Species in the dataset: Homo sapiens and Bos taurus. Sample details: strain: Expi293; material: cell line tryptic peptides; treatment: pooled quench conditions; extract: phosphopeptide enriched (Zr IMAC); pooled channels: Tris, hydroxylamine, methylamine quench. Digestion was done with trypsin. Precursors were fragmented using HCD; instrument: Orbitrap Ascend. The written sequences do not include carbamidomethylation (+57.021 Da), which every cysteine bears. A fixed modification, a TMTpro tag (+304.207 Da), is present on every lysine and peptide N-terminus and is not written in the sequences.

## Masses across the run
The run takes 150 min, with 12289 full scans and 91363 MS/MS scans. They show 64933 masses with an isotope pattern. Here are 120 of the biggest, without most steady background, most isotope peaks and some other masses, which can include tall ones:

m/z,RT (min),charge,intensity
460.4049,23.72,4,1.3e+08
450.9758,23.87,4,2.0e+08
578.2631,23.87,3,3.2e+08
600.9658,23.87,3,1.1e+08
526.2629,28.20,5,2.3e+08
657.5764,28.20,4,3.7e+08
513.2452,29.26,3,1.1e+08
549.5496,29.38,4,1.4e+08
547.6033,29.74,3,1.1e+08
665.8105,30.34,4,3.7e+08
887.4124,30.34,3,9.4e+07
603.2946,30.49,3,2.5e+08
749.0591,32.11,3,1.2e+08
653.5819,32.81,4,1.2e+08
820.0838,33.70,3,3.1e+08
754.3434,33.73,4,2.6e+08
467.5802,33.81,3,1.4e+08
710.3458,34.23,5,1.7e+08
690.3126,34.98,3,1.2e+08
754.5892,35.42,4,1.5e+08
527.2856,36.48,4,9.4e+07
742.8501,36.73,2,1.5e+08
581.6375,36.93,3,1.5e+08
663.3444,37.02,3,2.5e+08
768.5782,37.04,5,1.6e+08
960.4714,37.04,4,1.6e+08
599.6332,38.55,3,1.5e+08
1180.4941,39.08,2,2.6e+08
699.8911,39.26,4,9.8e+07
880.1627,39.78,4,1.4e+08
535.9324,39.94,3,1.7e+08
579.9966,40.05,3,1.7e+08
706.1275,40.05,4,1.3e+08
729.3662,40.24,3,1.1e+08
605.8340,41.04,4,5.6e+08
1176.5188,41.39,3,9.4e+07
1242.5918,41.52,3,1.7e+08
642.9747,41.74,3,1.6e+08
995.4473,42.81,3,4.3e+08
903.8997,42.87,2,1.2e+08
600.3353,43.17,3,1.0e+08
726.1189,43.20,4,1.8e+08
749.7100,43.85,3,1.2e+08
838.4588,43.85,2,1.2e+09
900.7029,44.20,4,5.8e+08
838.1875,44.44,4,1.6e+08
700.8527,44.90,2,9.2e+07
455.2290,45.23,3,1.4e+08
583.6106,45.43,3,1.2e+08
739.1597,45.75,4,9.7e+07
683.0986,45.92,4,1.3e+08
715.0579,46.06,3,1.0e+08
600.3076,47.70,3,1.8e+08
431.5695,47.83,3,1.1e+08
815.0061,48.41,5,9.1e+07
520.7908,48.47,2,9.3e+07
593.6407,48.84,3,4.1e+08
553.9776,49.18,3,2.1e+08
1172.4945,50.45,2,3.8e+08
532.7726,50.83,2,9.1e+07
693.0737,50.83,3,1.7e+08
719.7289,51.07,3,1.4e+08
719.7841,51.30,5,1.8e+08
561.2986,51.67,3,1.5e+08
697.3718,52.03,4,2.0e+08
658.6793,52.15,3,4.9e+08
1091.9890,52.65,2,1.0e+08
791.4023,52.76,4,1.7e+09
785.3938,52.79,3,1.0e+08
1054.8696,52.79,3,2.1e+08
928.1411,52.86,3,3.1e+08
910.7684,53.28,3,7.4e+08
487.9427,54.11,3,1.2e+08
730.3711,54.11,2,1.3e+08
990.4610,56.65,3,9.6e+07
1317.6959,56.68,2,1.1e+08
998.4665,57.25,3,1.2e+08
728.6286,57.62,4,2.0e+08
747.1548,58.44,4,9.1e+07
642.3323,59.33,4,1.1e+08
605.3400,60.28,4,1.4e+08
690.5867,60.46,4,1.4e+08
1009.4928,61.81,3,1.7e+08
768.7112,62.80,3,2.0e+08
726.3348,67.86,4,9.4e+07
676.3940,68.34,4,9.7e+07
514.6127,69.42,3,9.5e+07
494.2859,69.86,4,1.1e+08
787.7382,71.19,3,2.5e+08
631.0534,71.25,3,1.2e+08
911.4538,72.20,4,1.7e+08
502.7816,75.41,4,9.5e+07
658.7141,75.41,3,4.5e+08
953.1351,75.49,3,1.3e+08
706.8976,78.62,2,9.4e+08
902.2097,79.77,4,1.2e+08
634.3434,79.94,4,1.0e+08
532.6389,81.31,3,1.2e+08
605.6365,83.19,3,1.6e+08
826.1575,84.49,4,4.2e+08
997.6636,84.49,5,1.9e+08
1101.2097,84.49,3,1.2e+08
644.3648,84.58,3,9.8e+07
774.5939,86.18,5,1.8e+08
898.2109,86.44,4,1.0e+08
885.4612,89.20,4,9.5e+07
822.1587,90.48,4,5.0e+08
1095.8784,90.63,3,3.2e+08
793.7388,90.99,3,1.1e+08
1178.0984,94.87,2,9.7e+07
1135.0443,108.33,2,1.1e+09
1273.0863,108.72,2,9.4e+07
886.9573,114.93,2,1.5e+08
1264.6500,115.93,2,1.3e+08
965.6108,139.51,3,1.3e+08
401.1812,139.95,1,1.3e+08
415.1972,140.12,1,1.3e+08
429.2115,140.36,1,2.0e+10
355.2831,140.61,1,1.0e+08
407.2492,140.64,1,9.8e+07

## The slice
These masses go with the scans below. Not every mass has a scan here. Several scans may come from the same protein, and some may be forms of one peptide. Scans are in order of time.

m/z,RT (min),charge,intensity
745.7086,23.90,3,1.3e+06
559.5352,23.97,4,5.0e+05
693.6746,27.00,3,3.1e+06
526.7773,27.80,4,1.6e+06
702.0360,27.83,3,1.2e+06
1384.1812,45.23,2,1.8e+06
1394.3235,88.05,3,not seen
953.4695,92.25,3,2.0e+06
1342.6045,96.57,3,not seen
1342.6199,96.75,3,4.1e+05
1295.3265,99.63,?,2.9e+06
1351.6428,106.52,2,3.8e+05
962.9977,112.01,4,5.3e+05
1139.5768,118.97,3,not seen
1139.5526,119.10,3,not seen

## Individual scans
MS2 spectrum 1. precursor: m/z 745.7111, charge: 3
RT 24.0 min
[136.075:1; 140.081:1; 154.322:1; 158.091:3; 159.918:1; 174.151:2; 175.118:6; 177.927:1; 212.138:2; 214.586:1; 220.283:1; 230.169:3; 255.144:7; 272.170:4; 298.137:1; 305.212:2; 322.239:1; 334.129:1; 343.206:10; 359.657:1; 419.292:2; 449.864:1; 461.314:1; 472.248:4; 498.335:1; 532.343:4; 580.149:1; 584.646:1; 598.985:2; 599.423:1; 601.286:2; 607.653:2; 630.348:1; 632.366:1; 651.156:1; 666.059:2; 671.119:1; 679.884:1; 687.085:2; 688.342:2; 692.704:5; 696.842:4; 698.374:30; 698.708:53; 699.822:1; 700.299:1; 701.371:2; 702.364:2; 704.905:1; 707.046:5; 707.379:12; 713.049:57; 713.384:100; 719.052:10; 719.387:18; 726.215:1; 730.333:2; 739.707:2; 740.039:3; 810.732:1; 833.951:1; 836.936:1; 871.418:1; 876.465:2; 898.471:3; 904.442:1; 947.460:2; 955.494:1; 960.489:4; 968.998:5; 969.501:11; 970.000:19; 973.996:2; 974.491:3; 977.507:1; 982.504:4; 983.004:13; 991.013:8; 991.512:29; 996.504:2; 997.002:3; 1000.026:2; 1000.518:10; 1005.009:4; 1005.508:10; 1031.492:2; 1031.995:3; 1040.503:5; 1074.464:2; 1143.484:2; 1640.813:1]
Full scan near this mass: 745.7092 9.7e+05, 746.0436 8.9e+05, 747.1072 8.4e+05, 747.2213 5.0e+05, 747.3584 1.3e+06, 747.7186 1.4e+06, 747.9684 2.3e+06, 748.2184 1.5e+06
Potential peptides:
- RKTS[+79.9663]QSEEEEAPR: 0.90
- RKT[+79.9663]SQSEEEEAPR: 0.05
The fragments leave the site open.
From: [F-actin]-monooxygenase MICAL3 (MICAL3, Q7RTP6)
Explained peaks for the leading candidate:
precursor-H3PO4+++ 13C: 713.384
precursor-H3PO4+++: 713.049
y3: 343.206
y2-NH3: 255.144
y1: 175.118
y2: 272.170
b4-H3PO4++: 532.343
y4: 472.248
y1-NH3: 158.091
precursor-NH3+++: 740.039
y6: 730.333
y9: 1074.464
whole tag: 305.212
y5: 601.286
y10-H3PO4: 1143.484
precursor-H2O+++: 739.707
b1: 461.314
internal-EAP: 298.137

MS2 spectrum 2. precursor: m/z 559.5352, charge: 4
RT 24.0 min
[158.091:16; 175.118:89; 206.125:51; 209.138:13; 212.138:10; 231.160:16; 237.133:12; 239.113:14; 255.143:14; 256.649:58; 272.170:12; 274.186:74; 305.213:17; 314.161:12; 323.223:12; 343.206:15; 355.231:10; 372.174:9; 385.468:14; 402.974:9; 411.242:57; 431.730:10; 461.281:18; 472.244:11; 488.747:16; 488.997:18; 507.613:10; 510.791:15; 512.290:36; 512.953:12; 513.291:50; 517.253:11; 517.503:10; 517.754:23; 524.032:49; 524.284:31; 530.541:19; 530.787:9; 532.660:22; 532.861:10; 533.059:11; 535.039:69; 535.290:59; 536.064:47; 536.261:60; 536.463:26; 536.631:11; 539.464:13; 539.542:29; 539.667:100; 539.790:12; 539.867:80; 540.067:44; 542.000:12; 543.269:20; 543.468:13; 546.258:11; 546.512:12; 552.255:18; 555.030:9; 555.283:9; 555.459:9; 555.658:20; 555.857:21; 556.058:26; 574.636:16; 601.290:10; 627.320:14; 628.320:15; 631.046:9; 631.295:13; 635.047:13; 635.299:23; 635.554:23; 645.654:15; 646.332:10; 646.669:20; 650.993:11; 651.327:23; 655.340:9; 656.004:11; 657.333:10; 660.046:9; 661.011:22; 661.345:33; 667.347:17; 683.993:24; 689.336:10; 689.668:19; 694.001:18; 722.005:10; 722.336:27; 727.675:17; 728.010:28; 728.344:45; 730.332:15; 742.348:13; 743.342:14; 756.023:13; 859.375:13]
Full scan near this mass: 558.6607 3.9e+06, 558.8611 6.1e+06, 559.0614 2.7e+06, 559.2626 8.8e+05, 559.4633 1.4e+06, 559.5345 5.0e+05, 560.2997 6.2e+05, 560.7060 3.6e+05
The same neutral mass as scan 1, at another charge and at about the same time. A modification may sit on another residue here, which would move the fragments between the two sites. Shared peaks include that scan's y1, y2, y3, y4, y5 and y6.
Potential peptides:
- RKTSQS[+79.9663]EEEEAPR: 0.60
- RKTS[+79.9663]QSEEEEAPR: 0.25
- anything else: 0.15
The fragments leave the site open.
From: [F-actin]-monooxygenase MICAL3 (MICAL3, Q7RTP6)
Explained peaks for the leading candidate:
y1: 175.118
precursor-H3PO4++++: 535.039
precursor-H3PO4++++ 13C: 535.290
whole tag: 305.213
y1-NH3: 158.091
b1++: 231.160
y3: 343.206
y6: 730.332
y2-NH3: 255.143
y7: 859.375
y2: 272.170
y4: 472.244
y5: 601.290
precursor-H2O++++ 13C: 555.283
precursor-H2O++++: 555.030

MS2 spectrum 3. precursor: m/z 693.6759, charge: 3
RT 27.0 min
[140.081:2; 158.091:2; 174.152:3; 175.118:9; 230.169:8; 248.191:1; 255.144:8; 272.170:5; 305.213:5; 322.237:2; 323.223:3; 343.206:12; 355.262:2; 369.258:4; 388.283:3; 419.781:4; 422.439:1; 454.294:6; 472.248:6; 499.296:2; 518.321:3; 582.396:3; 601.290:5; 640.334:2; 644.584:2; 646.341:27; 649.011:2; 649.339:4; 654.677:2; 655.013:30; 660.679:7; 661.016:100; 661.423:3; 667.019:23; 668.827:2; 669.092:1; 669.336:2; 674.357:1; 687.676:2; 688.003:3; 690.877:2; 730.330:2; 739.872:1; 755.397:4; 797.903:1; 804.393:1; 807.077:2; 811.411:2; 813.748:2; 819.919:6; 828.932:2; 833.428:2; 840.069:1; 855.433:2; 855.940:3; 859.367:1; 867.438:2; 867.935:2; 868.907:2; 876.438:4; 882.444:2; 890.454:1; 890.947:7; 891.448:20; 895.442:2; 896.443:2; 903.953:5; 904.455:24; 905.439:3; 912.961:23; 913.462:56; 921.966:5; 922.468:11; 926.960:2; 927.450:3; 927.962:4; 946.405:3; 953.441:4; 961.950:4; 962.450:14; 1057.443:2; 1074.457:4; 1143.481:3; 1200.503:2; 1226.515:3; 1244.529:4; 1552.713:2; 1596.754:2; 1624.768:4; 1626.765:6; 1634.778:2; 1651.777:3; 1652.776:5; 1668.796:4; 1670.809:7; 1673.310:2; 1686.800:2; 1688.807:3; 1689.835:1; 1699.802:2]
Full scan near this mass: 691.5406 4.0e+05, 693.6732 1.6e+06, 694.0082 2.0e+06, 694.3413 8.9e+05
Against scan 1, this peptide measures about 156.11 Da lighter. Recurring here: scan 1's y1, y2, y3, y4, y5, y6 and y9.
Potential peptides:
- KTS[+79.9663]QSEEEEAPR: 0.98
From: [F-actin]-monooxygenase MICAL3 (MICAL3, Q7RTP6)
Explained peaks:
precursor-H3PO4+++: 661.016
y3: 343.206
y1: 175.118
y2-NH3: 255.144
y4: 472.248
b9-H3PO4++: 819.919
b3-H3PO4++: 454.294
y2: 272.170
whole tag: 305.213
y5: 601.290
b1++: 369.258
y9: 1074.457
b8-H3PO4++: 755.397
y11-H3PO4: 1244.529
b2++: 419.781
y8: 946.405
b4-H3PO4++: 518.321
precursor-NH3+++: 688.003
y10-H3PO4: 1143.481
b10-H3PO4++ 13C: 855.940
b10-H3PO4++: 855.433
b9++: 868.907
y1-NH3: 158.091
y6: 730.330
precursor-H2O+++: 687.676
y9-NH3: 1057.443
b7-H3PO4++: 690.877
y7: 859.367
b8++: 804.393
b7++: 739.872

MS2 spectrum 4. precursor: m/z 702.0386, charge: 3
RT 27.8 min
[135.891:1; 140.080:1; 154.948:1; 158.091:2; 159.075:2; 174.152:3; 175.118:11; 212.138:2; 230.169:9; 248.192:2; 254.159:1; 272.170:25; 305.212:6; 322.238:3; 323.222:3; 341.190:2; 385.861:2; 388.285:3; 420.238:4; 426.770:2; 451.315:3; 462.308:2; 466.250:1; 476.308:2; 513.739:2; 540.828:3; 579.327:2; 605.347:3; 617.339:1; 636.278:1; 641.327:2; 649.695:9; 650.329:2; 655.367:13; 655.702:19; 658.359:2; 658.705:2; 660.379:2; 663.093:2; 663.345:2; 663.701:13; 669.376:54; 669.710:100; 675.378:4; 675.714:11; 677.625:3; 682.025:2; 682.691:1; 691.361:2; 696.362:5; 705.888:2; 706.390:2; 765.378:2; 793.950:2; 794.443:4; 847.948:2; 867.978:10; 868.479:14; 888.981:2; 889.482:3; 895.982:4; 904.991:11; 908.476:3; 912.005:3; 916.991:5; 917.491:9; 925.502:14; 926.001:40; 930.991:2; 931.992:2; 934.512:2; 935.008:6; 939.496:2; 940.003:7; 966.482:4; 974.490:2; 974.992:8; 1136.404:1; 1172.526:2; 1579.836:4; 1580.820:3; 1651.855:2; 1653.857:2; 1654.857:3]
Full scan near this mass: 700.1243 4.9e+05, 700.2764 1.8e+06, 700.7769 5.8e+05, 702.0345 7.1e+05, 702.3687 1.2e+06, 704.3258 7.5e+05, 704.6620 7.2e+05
Potential peptides:
- DKVEENSVRS[+79.9663]PR: 0.98
From: PHD finger protein 3 (PHF3, Q92576)
Explained peaks:
precursor-H3PO4+++ 13C: 669.710
precursor-H3PO4+++: 669.376
y2: 272.170
b10-H3PO4++ 13C: 868.479
y1: 175.118
b10-H3PO4++: 867.978
whole tag: 305.212
precursor-NH3+++: 696.362
b1: 420.238
b4++: 540.828
b5++: 605.347
y11-H3PO4++: 793.950
b7++ 13C: 706.390
y1-NH3: 158.091
y3-H3PO4: 341.190
b3++: 476.308
b2++: 426.770
b7++: 705.888
y2-H2O: 254.159

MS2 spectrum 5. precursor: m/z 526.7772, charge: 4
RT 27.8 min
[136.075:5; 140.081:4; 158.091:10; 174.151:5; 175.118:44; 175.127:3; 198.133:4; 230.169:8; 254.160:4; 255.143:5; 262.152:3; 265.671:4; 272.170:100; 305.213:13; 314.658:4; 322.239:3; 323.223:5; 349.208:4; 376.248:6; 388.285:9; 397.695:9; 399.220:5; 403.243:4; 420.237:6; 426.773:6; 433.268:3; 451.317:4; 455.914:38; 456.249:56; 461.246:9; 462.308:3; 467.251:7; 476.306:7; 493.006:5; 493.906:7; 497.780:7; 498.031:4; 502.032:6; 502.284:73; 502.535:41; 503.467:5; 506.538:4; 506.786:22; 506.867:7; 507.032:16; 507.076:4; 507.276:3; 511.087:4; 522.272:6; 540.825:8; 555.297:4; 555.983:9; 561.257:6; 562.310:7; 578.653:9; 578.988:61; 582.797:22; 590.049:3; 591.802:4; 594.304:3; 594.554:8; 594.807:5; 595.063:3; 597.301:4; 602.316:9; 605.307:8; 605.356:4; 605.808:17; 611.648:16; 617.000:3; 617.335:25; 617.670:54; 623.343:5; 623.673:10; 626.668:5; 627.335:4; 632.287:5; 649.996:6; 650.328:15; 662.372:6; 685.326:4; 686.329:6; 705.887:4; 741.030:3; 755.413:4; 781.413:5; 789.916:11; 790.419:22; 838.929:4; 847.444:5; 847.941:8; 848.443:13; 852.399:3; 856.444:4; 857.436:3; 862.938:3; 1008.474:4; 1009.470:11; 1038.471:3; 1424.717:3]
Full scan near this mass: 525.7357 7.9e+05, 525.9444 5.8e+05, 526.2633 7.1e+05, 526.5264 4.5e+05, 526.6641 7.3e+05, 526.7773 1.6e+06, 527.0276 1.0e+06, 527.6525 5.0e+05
Same neutral mass as scan 4, at another charge and at about the same time. The peaks in common include that scan's b1, b2++, b3++, b4++, b5++, b7++, y1 and y2.
Potential peptides:
- DKVEENSVRS[+79.9663]PR: 0.98
From: PHD finger protein 3 (PHF3, Q92576)
Explained peaks:
y2: 272.170
precursor-H3PO4++++: 502.284
y1: 175.118
precursor-H3PO4++++ 13C: 502.535
b10+++: 611.648
whole tag: 305.213
y1-NH3: 158.091
b9+++: 555.983
b4++: 540.825
b3++: 476.306
precursor-H2O++++: 522.272
b6++: 662.372
b1: 420.237
b2++: 426.773
y2-NH3: 255.143
y7-H3PO4++: 399.220
b7++: 705.887
y2-H2O: 254.160
b8++: 755.413
b5++: 605.356

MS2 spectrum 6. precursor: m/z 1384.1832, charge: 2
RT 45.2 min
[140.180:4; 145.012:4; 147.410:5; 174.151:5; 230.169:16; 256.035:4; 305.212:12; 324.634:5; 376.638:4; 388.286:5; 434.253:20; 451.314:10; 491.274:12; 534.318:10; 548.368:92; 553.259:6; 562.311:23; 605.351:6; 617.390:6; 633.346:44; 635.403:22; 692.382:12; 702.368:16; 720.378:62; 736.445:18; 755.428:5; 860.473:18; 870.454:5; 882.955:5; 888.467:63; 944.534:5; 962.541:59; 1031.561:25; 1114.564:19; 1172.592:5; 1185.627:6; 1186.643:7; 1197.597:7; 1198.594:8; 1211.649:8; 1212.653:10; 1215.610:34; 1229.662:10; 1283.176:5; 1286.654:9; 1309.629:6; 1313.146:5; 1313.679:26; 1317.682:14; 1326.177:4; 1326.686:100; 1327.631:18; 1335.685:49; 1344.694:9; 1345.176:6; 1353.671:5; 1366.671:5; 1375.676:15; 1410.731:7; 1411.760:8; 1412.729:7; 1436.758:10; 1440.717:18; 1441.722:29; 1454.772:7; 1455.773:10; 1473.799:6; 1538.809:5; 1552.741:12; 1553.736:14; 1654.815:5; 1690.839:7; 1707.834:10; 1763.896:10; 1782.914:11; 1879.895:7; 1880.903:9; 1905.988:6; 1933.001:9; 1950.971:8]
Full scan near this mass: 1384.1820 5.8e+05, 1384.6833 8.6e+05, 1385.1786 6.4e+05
Potential peptides:
- EGAASPAPETPQPTS[+79.9663]PETSPK: 0.99
From: Coiled-coil domain-containing protein 9 (CCDC9, Q9Y3X0)
Explained peaks:
y2: 548.368
b7: 888.467
b5: 720.378
y6: 962.541
b4: 633.346
b10: 1215.610
b12 13C: 1441.722
y7-H3PO4: 1031.561
b3: 562.311
y3: 635.403
b1: 434.253
b9: 1114.564
y4: 736.445
y9: 1327.631
b12: 1440.717
a7: 860.473
b5-H2O: 702.368
precursor-NH3++: 1375.676
y11 13C: 1553.736
y11: 1552.741
whole tag: 305.212
a5: 692.382
b2: 491.274
y9-H3PO4: 1229.662
y1: 451.314
a3: 534.318
b15-H3PO4: 1707.834
y11-H3PO4 13C: 1455.773
y14 13C: 1880.903
b10-H2O 13C: 1198.594
y14: 1879.895
b10-H2O: 1197.597
y11-H3PO4: 1454.772
a12: 1412.729
internal-PETPQ: 553.259
y9-H2O: 1309.629
a4: 605.351
y3-H2O: 617.390
b7-H2O: 870.454
y6-H2O: 944.534

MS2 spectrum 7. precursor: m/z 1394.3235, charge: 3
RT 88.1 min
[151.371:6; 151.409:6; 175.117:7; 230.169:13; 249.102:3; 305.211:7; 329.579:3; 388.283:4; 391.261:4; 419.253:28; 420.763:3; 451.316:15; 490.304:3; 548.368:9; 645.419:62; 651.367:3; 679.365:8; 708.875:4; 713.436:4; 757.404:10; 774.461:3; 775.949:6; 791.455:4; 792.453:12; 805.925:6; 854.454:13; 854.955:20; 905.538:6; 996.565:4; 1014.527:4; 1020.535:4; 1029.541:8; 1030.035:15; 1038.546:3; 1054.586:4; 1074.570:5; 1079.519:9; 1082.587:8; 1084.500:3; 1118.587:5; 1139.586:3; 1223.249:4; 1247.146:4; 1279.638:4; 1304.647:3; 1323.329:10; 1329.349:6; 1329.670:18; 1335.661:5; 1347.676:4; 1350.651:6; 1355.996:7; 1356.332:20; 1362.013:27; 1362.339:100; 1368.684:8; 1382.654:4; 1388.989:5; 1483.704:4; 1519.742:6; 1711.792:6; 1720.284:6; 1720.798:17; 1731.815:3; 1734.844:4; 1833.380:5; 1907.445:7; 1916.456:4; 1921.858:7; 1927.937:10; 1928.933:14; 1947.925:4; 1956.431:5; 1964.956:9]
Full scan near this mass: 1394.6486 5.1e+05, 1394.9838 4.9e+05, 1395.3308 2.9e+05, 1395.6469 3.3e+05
Potential peptides:
- TLGSQSFNTSDSAMLT[+79.9663]PPSS[+79.9663]PPPPPPPGEEPATLRR: 0.45
- TLGSQSFNTSDSAMLT[+79.9663]PPS[+79.9663]SPPPPPPPGEEPATLRR: 0.10
- TLGSQSFNTS[+79.9663]DSAMLTPPSS[+79.9663]PPPPPPPGEEPATLRR: 0.10
- TLGSQSFNTSDS[+79.9663]AMLTPPSS[+79.9663]PPPPPPPGEEPATLRR: 0.05
- anything else: 0.30
The fragments leave the site open.
From: [F-actin]-monooxygenase MICAL3 (MICAL3, Q7RTP6), if the peptide is right
Explained peaks for the leading candidate:
y16++ 13C: 854.955
y20-H3PO4++ 13C: 1030.035
b16-H3PO4 13C: 1928.933
y16++: 854.454
y14++: 757.404
b16-H3PO4: 1927.937
a3: 548.368
y20-H3PO4++: 1029.541
whole tag: 305.211
y1: 175.117
y15++: 805.925
y13++: 708.875
b5: 791.455
y6: 713.436
b14: 1731.815
b8: 1139.586

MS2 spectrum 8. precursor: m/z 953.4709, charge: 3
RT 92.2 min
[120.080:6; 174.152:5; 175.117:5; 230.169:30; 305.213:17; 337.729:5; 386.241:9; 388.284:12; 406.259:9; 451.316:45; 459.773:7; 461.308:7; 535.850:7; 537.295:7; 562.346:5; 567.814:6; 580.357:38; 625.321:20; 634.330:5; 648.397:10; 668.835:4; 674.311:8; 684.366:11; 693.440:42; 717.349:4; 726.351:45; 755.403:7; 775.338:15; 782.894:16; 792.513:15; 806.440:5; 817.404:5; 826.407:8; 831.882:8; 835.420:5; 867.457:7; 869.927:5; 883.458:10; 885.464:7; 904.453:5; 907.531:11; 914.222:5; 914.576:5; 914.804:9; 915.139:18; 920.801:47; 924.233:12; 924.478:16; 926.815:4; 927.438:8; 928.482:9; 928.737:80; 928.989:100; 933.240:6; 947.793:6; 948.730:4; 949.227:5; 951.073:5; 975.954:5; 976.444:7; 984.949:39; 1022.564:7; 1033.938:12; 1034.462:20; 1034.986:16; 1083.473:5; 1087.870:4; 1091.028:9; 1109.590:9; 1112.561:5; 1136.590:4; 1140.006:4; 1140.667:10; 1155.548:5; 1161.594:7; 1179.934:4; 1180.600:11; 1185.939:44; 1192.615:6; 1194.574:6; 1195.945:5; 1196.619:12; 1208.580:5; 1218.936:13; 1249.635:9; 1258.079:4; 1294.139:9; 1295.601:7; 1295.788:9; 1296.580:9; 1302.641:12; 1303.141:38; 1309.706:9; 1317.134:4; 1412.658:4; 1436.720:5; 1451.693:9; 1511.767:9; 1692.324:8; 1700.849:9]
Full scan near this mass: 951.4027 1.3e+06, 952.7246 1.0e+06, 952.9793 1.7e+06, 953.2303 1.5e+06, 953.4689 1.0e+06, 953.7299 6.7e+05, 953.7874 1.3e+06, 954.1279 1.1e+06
Potential peptides:
- RQLS[+79.9663]FSEDSDLSSDDVLEK: 0.98
From: [F-actin]-monooxygenase MICAL3 (MICAL3, Q7RTP6)
Explained peaks:
precursor-H3PO4+++: 920.801
b10-H3PO4++: 726.351
y1: 451.316
y3: 693.440
b15-H3PO4++: 984.949
y2: 580.357
b8-H3PO4++: 625.321
whole tag: 305.213
b11-H3PO4++: 782.894
y4: 792.513
b10++: 775.338
b15++: 1033.938
y8: 1196.619
y5: 907.531
b8-H3PO4: 1249.635
b10-H3PO4: 1451.693
y11: 1511.767
b4-H3PO4++: 386.241
y7: 1109.590
y9: 1309.706
b17-H3PO4++: 1091.028
b8++: 674.311
b11++: 831.882
b14-H3PO4++: 927.438
b12-H3PO4++: 826.407
y6: 1022.564
b5-H3PO4++: 459.773
b1: 461.308
immonium F: 120.080
precursor-NH3+++: 947.793
b7-H3PO4++: 567.814
y2-H2O: 562.346
b13-H3PO4++: 869.927
b16++: 1083.473
b18-H3PO4++: 1155.548
b17++: 1140.006
b9-H3PO4++: 668.835

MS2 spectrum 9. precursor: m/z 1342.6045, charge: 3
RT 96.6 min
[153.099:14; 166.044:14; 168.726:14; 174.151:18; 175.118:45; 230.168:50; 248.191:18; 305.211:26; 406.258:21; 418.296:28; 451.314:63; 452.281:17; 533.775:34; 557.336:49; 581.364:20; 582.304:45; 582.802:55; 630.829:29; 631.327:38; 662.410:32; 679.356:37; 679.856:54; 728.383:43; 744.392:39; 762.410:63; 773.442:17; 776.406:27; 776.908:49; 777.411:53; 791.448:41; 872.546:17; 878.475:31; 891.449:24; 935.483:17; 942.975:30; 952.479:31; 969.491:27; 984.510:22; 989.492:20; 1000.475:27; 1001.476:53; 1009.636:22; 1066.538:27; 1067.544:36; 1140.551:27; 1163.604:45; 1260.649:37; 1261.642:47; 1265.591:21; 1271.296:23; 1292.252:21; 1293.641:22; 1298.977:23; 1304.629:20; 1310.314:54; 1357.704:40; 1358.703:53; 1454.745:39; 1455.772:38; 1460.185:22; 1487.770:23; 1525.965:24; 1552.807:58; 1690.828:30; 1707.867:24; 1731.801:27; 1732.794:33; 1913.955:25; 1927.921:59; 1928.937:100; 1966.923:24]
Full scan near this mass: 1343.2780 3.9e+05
Potential peptides:
- TLGSQSFNTSDSAMLT[+79.9663]PPSS[+79.9663]PPPPPPPGEEPATLR as its M+1 isotope: 0.35
- TLGSQSFNTS[+79.9663]DSAMLTPPSS[+79.9663]PPPPPPPGEEPATLR as its M+1 isotope: 0.10
- TLGSQSFNTSDS[+79.9663]AMLTPPSS[+79.9663]PPPPPPPGEEPATLR as its M+1 isotope: 0.10
- TLGSQSFNT[+79.9663]SDSAMLTPPSS[+79.9663]PPPPPPPGEEPATLR as its M+1 isotope: 0.10
- anything else: 0.35
The fragments leave the site open.
From: [F-actin]-monooxygenase MICAL3 (MICAL3, Q7RTP6), if the peptide is right
Explained peaks for the leading candidate:
b16-H3PO4 13C: 1928.937
b16-H3PO4: 1927.921
y11++ 13C: 582.802
y13++ 13C: 679.856
y13 13C: 1358.703
y15++ 13C2: 777.411
y15++ 13C: 776.908
y5: 557.336
y12 13C: 1261.642
y11++: 582.304
y11: 1163.604
y1: 175.118
b5: 791.448
y13: 1357.704
y14: 1454.745
y12++ 13C: 631.327
y13++: 679.356
y12: 1260.649
y10 13C: 1067.544
y10++: 533.775
b14 13C: 1732.794
b6: 878.475
y9-NH3: 952.479
y12++: 630.829
y19++: 1000.475
b14: 1731.801
y9: 969.491
y15++: 776.406
y10: 1066.538
whole tag: 305.211
y17-H3PO4: 1707.867
b1: 406.258
b5-H2O: 773.442

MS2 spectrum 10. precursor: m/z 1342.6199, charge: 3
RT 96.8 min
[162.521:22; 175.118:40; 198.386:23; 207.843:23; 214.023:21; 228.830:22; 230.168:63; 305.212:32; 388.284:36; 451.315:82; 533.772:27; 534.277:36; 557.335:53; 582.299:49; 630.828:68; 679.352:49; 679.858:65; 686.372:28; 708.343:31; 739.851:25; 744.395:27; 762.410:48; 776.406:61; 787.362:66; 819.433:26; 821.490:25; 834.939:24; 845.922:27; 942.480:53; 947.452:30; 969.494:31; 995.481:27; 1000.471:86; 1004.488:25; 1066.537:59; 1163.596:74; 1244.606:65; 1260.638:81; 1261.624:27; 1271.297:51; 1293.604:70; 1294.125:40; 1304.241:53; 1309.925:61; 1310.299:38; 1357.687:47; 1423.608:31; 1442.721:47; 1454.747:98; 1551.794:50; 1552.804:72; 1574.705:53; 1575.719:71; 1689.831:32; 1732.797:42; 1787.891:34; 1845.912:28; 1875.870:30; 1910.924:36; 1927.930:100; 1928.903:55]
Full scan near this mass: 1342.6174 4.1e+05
Potential peptides:
- T[+79.9663]LGSQSFNTSDSAMLTPPSS[+79.9663]PPPPPPPGEEPATLR as its M+1 isotope: 0.40
- TLGSQS[+79.9663]FNTSDSAMLTPPSS[+79.9663]PPPPPPPGEEPATLR as its M+1 isotope: 0.15
- T[+79.9663]LGSQSFNTSDSAMLTPPS[+79.9663]SPPPPPPPGEEPATLR as its M+1 isotope: 0.10
- TLGS[+79.9663]QSFNTSDSAMLTPPSS[+79.9663]PPPPPPPGEEPATLR as its M+1 isotope: 0.05
- anything else: 0.30
The fragments leave the site open.
From: [F-actin]-monooxygenase MICAL3 (MICAL3, Q7RTP6), if the peptide is right
Explained peaks for the leading candidate:
b16-H3PO4: 1927.930
y14: 1454.747
y19++: 1000.471
y12: 1260.638
y11: 1163.596
y15 13C: 1552.804
y12++: 630.828
y13++ 13C: 679.858
y15++: 776.406
y10: 1066.537
y5: 557.335
y15: 1551.794
y11++: 582.299
y13++: 679.352
y13: 1357.687
y1: 175.118
y10++ 13C: 534.277
whole tag: 305.212
y9: 969.494
y6: 686.372
y10++: 533.772

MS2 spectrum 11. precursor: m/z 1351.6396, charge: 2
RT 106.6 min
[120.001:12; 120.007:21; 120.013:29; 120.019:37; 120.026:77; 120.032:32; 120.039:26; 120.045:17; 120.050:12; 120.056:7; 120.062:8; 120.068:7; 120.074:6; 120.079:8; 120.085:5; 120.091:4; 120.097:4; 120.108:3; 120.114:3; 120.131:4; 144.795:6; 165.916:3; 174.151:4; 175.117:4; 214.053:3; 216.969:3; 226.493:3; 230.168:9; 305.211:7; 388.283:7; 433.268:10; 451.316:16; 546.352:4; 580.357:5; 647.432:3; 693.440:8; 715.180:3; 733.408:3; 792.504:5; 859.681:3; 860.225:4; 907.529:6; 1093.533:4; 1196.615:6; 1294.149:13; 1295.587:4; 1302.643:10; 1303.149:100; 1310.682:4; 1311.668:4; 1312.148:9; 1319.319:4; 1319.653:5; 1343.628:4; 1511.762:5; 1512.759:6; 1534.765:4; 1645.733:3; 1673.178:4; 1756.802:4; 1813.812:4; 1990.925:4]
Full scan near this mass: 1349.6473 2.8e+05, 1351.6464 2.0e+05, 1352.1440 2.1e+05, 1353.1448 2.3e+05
Relative to scan 8, this peptide measures about 156.13 Da lighter. Recurring here: scan 8's y1, y2, y3, y4, y5, y8 and y11.
Potential peptides:
- QLSFS[+79.9663]EDSDLSSDDVLEK: 0.60
- QLS[+79.9663]FSEDSDLSSDDVLEK: 0.25
The fragments leave the site open.
From: [F-actin]-monooxygenase MICAL3 (MICAL3, Q7RTP6)
Explained peaks for the leading candidate:
y1: 451.316
precursor-H3PO4++: 1302.643
b1: 433.268
y3: 693.440
immonium F: 120.079
whole tag: 305.211
y8: 1196.615
y11 13C: 1512.759
y5: 907.529
y4: 792.504
y11: 1511.762
y2: 580.357
b2: 546.352
b7-H3PO4: 1093.533
b9-H3PO4: 1295.587

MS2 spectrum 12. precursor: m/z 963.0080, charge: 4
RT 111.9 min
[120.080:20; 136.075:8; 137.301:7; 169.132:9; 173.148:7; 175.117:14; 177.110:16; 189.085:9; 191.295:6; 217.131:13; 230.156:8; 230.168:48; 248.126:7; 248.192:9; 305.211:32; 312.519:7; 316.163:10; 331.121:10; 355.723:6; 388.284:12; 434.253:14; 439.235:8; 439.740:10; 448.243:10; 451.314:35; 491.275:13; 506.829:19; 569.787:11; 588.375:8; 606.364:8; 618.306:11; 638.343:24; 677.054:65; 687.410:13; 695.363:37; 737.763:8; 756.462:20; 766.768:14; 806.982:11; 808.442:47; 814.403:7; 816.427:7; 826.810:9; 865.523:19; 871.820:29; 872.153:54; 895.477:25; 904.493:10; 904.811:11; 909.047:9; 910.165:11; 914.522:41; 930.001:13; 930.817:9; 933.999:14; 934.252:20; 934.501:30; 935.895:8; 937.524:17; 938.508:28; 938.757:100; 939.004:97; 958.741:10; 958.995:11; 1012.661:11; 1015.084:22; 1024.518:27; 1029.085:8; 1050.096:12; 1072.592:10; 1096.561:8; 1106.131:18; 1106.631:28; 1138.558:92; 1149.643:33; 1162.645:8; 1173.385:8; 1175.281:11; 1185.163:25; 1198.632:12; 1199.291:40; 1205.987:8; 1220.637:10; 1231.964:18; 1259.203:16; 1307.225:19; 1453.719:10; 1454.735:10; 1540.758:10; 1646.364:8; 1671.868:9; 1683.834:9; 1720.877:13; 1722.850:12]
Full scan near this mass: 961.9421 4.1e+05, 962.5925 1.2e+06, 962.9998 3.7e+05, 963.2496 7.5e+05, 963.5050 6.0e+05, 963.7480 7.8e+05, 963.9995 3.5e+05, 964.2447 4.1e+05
Potential peptides:
- EGFGLSENPFASLS[+79.9663]PDEQKDEKK: 0.95
From: Nucleoporin NUP42 (NUP42, O15504)
Explained peaks:
precursor-H3PO4++++ 13C: 938.757
precursor-H3PO4++++ 13C2: 939.004
b8: 1138.558
y9+++: 677.054
b5: 808.442
b4: 695.363
y1: 451.314
y12-H3PO4++: 1149.643
whole tag: 305.211
y11-H3PO4++ 13C: 1106.631
precursor-H3PO4++++: 938.508
b7: 1024.518
b6: 895.477
y13-H3PO4++: 1185.163
b3: 638.343
y9++: 1015.084
immonium F: 120.080
y3++: 506.829
y15-H3PO4++: 1307.225
y11-H3PO4++: 1106.131
b1: 434.253
b2: 491.275
y12++: 1198.632
b14-H3PO4: 1722.850
y3: 1012.661
precursor-NH3++++ 13C: 958.995
y15+++: 904.493
internal-PFA: 316.163
internal-SEN: 331.121
b11 13C: 1454.735
b12: 1540.758
precursor-NH3++++: 958.741
b11: 1453.719
y7++: 909.047
y7+++: 606.364

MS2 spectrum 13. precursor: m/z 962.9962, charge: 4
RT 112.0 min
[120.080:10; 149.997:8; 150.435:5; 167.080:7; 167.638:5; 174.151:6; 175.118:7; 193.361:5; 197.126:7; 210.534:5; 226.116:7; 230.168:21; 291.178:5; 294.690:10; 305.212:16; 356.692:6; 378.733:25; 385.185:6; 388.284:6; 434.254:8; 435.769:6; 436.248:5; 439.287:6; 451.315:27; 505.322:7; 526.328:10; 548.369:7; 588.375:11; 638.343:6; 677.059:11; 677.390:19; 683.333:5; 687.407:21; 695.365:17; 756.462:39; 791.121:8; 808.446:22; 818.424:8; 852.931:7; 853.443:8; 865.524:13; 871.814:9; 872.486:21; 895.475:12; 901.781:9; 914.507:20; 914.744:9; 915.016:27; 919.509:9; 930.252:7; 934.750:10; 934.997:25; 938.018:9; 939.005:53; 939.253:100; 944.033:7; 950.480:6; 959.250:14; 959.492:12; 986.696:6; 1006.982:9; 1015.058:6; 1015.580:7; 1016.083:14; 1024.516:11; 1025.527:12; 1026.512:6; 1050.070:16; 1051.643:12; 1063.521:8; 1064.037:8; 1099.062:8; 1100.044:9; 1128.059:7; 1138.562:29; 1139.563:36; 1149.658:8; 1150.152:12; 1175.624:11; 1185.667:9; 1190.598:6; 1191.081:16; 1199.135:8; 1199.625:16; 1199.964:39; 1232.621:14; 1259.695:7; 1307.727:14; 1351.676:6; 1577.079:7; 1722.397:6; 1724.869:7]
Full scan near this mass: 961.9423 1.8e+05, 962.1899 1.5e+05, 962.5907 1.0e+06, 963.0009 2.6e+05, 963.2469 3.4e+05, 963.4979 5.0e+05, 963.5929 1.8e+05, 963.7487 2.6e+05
Same precursor as scan 12 and at about the same time. Shared peaks include scan 12's b3, b4, b5, b6, b7, b8, y1 and y9+++.
Potential peptides:
- EGFGLSENPFASLS[+79.9663]PDEQKDEKK: 0.70
- EGFGLSENPFAS[+79.9663]LSPDEQKDEKK: 0.20
The fragments leave the site open.
From: Nucleoporin NUP42 (NUP42, O15504)
Explained peaks for the leading candidate:
b8 13C: 1139.563
b8: 1138.562
y1: 451.315
b5: 808.446
y9+++ 13C: 677.390
b4: 695.365
whole tag: 305.212
y12-H3PO4++ 13C: 1150.152
b6: 895.475
b7 13C: 1025.527
b7: 1024.516
y9+++: 677.059
immonium F: 120.080
b1: 434.254
y12-H3PO4++: 1149.658
b3: 638.343

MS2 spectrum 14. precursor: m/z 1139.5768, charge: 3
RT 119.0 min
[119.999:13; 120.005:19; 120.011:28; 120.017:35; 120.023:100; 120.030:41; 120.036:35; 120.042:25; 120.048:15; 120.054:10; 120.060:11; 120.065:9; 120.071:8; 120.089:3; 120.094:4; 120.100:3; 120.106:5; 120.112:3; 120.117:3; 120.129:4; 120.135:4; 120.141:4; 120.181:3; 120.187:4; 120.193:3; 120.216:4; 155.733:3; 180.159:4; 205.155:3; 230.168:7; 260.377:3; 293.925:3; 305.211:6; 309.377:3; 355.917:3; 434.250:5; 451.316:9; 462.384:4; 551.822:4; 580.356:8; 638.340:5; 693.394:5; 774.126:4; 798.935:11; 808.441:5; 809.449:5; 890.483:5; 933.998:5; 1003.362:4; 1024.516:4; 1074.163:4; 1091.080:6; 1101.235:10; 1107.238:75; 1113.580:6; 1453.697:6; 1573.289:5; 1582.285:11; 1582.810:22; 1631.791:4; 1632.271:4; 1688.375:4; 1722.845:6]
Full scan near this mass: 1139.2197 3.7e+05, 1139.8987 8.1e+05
Compared with scan 12, this peptide measures about 432.29 Da lighter. Recurring here: that scan's b1, b3, b5, b7 and y1. Moved by the same mass, divided by the ion's charge: that scan's y3 to 580.356 (y2 here), y9++ to 798.935 (y8++ here).
Potential peptides:
- EGFGLSENPFASLS[+79.9663]PDEQKDEK: 0.70
- EGFGLSENPFAS[+79.9663]LSPDEQKDEK: 0.20
The fragments leave the site open.
From: Nucleoporin NUP42 (NUP42, O15504)
Explained peaks for the leading candidate:
y8++: 798.935
y1: 451.316
y2: 580.356
y14-H3PO4++: 1091.080
b14-H3PO4: 1722.845
whole tag: 305.211
b5 13C: 809.449
b5: 808.441
b1: 434.250
b3: 638.340
b7: 1024.516

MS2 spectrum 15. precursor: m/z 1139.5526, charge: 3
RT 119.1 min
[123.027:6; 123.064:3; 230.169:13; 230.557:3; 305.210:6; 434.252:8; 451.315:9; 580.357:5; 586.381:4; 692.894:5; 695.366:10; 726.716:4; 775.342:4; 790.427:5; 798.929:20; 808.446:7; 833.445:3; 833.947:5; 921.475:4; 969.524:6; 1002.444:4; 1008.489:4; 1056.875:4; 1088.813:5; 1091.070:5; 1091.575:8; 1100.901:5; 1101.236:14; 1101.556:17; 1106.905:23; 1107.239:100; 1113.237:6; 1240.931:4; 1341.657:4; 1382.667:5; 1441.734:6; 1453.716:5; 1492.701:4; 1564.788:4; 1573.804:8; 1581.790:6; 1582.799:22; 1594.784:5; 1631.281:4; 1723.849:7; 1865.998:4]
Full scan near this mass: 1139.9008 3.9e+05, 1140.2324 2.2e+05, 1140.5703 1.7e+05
Relative to scan 12, the neutral mass is about 432.37 Da lighter. Recurring here: scan 12's b1, b4, b5, b11 and y1.
Potential peptides:
- EGFGLSENPFASLS[+79.9663]PDEQKDEK: 0.90
From: Nucleoporin NUP42 (NUP42, O15504)
Explained peaks:
precursor-H3PO4+++: 1106.905
y8++: 798.929
b4: 695.366
y1: 451.315
y14-H3PO4++ 13C: 1091.575
b1: 434.252
b5: 808.446
whole tag: 305.210
y2: 580.357
y9-H3PO4++ 13C: 833.947
y14-H3PO4++: 1091.070
b5-H2O: 790.427
y6++: 692.894
b10: 1382.667
b11: 1453.716
y11-H3PO4: 1865.998
y9-H3PO4++: 833.445

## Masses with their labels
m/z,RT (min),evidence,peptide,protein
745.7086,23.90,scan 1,RKTS[+79.9663]QSEEEEAPR (site uncertain),MICAL3
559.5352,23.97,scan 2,RKTSQS[+79.9663]EEEEAPR (site uncertain),MICAL3
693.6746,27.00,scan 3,KTS[+79.9663]QSEEEEAPR,MICAL3
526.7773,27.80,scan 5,DKVEENSVRS[+79.9663]PR,PHF3
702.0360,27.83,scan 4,DKVEENSVRS[+79.9663]PR,PHF3
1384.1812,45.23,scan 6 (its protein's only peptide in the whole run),EGAASPAPETPQPTS[+79.9663]PETSPK,CCDC9 (rests on one peptide)
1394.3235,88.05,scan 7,TLGSQSFNTSDSAMLT[+79.9663]PPSS[+79.9663]PPPPPPPGEEPATLRR (only a guess),"MICAL3, if the peptide is right"
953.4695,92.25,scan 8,RQLS[+79.9663]FSEDSDLSSDDVLEK,MICAL3
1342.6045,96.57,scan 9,TLGSQSFNTSDSAMLT[+79.9663]PPSS[+79.9663]PPPPPPPGEEPATLR as its M+1 isotope (only a guess),"MICAL3, if the peptide is right"
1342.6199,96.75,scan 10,T[+79.9663]LGSQSFNTSDSAMLTPPSS[+79.9663]PPPPPPPGEEPATLR as its M+1 isotope (only a guess),"MICAL3, if the peptide is right"
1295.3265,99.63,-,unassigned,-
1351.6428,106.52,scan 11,QLSFS[+79.9663]EDSDLSSDDVLEK (site uncertain),MICAL3
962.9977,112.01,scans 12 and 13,EGFGLSENPFASLS[+79.9663]PDEQKDEKK,NUP42
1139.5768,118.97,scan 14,EGFGLSENPFASLS[+79.9663]PDEQKDEK (site uncertain),NUP42
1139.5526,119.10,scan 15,EGFGLSENPFASLS[+79.9663]PDEQKDEK,NUP42

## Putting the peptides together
- Scans 1, 2, 3, 8 and 11: 4 peptides of [F-actin]-monooxygenase MICAL3 (MICAL3, Q7RTP6). These scans cover residues 682-694 and 1789-1807 of its 2002 residues. Scans 7, 9 and 10 may belong here too.
- Scans 12, 13, 14 and 15: 2 peptides of Nucleoporin NUP42 (NUP42, O15504). These scans cover residues 93-115 of its 423 residues.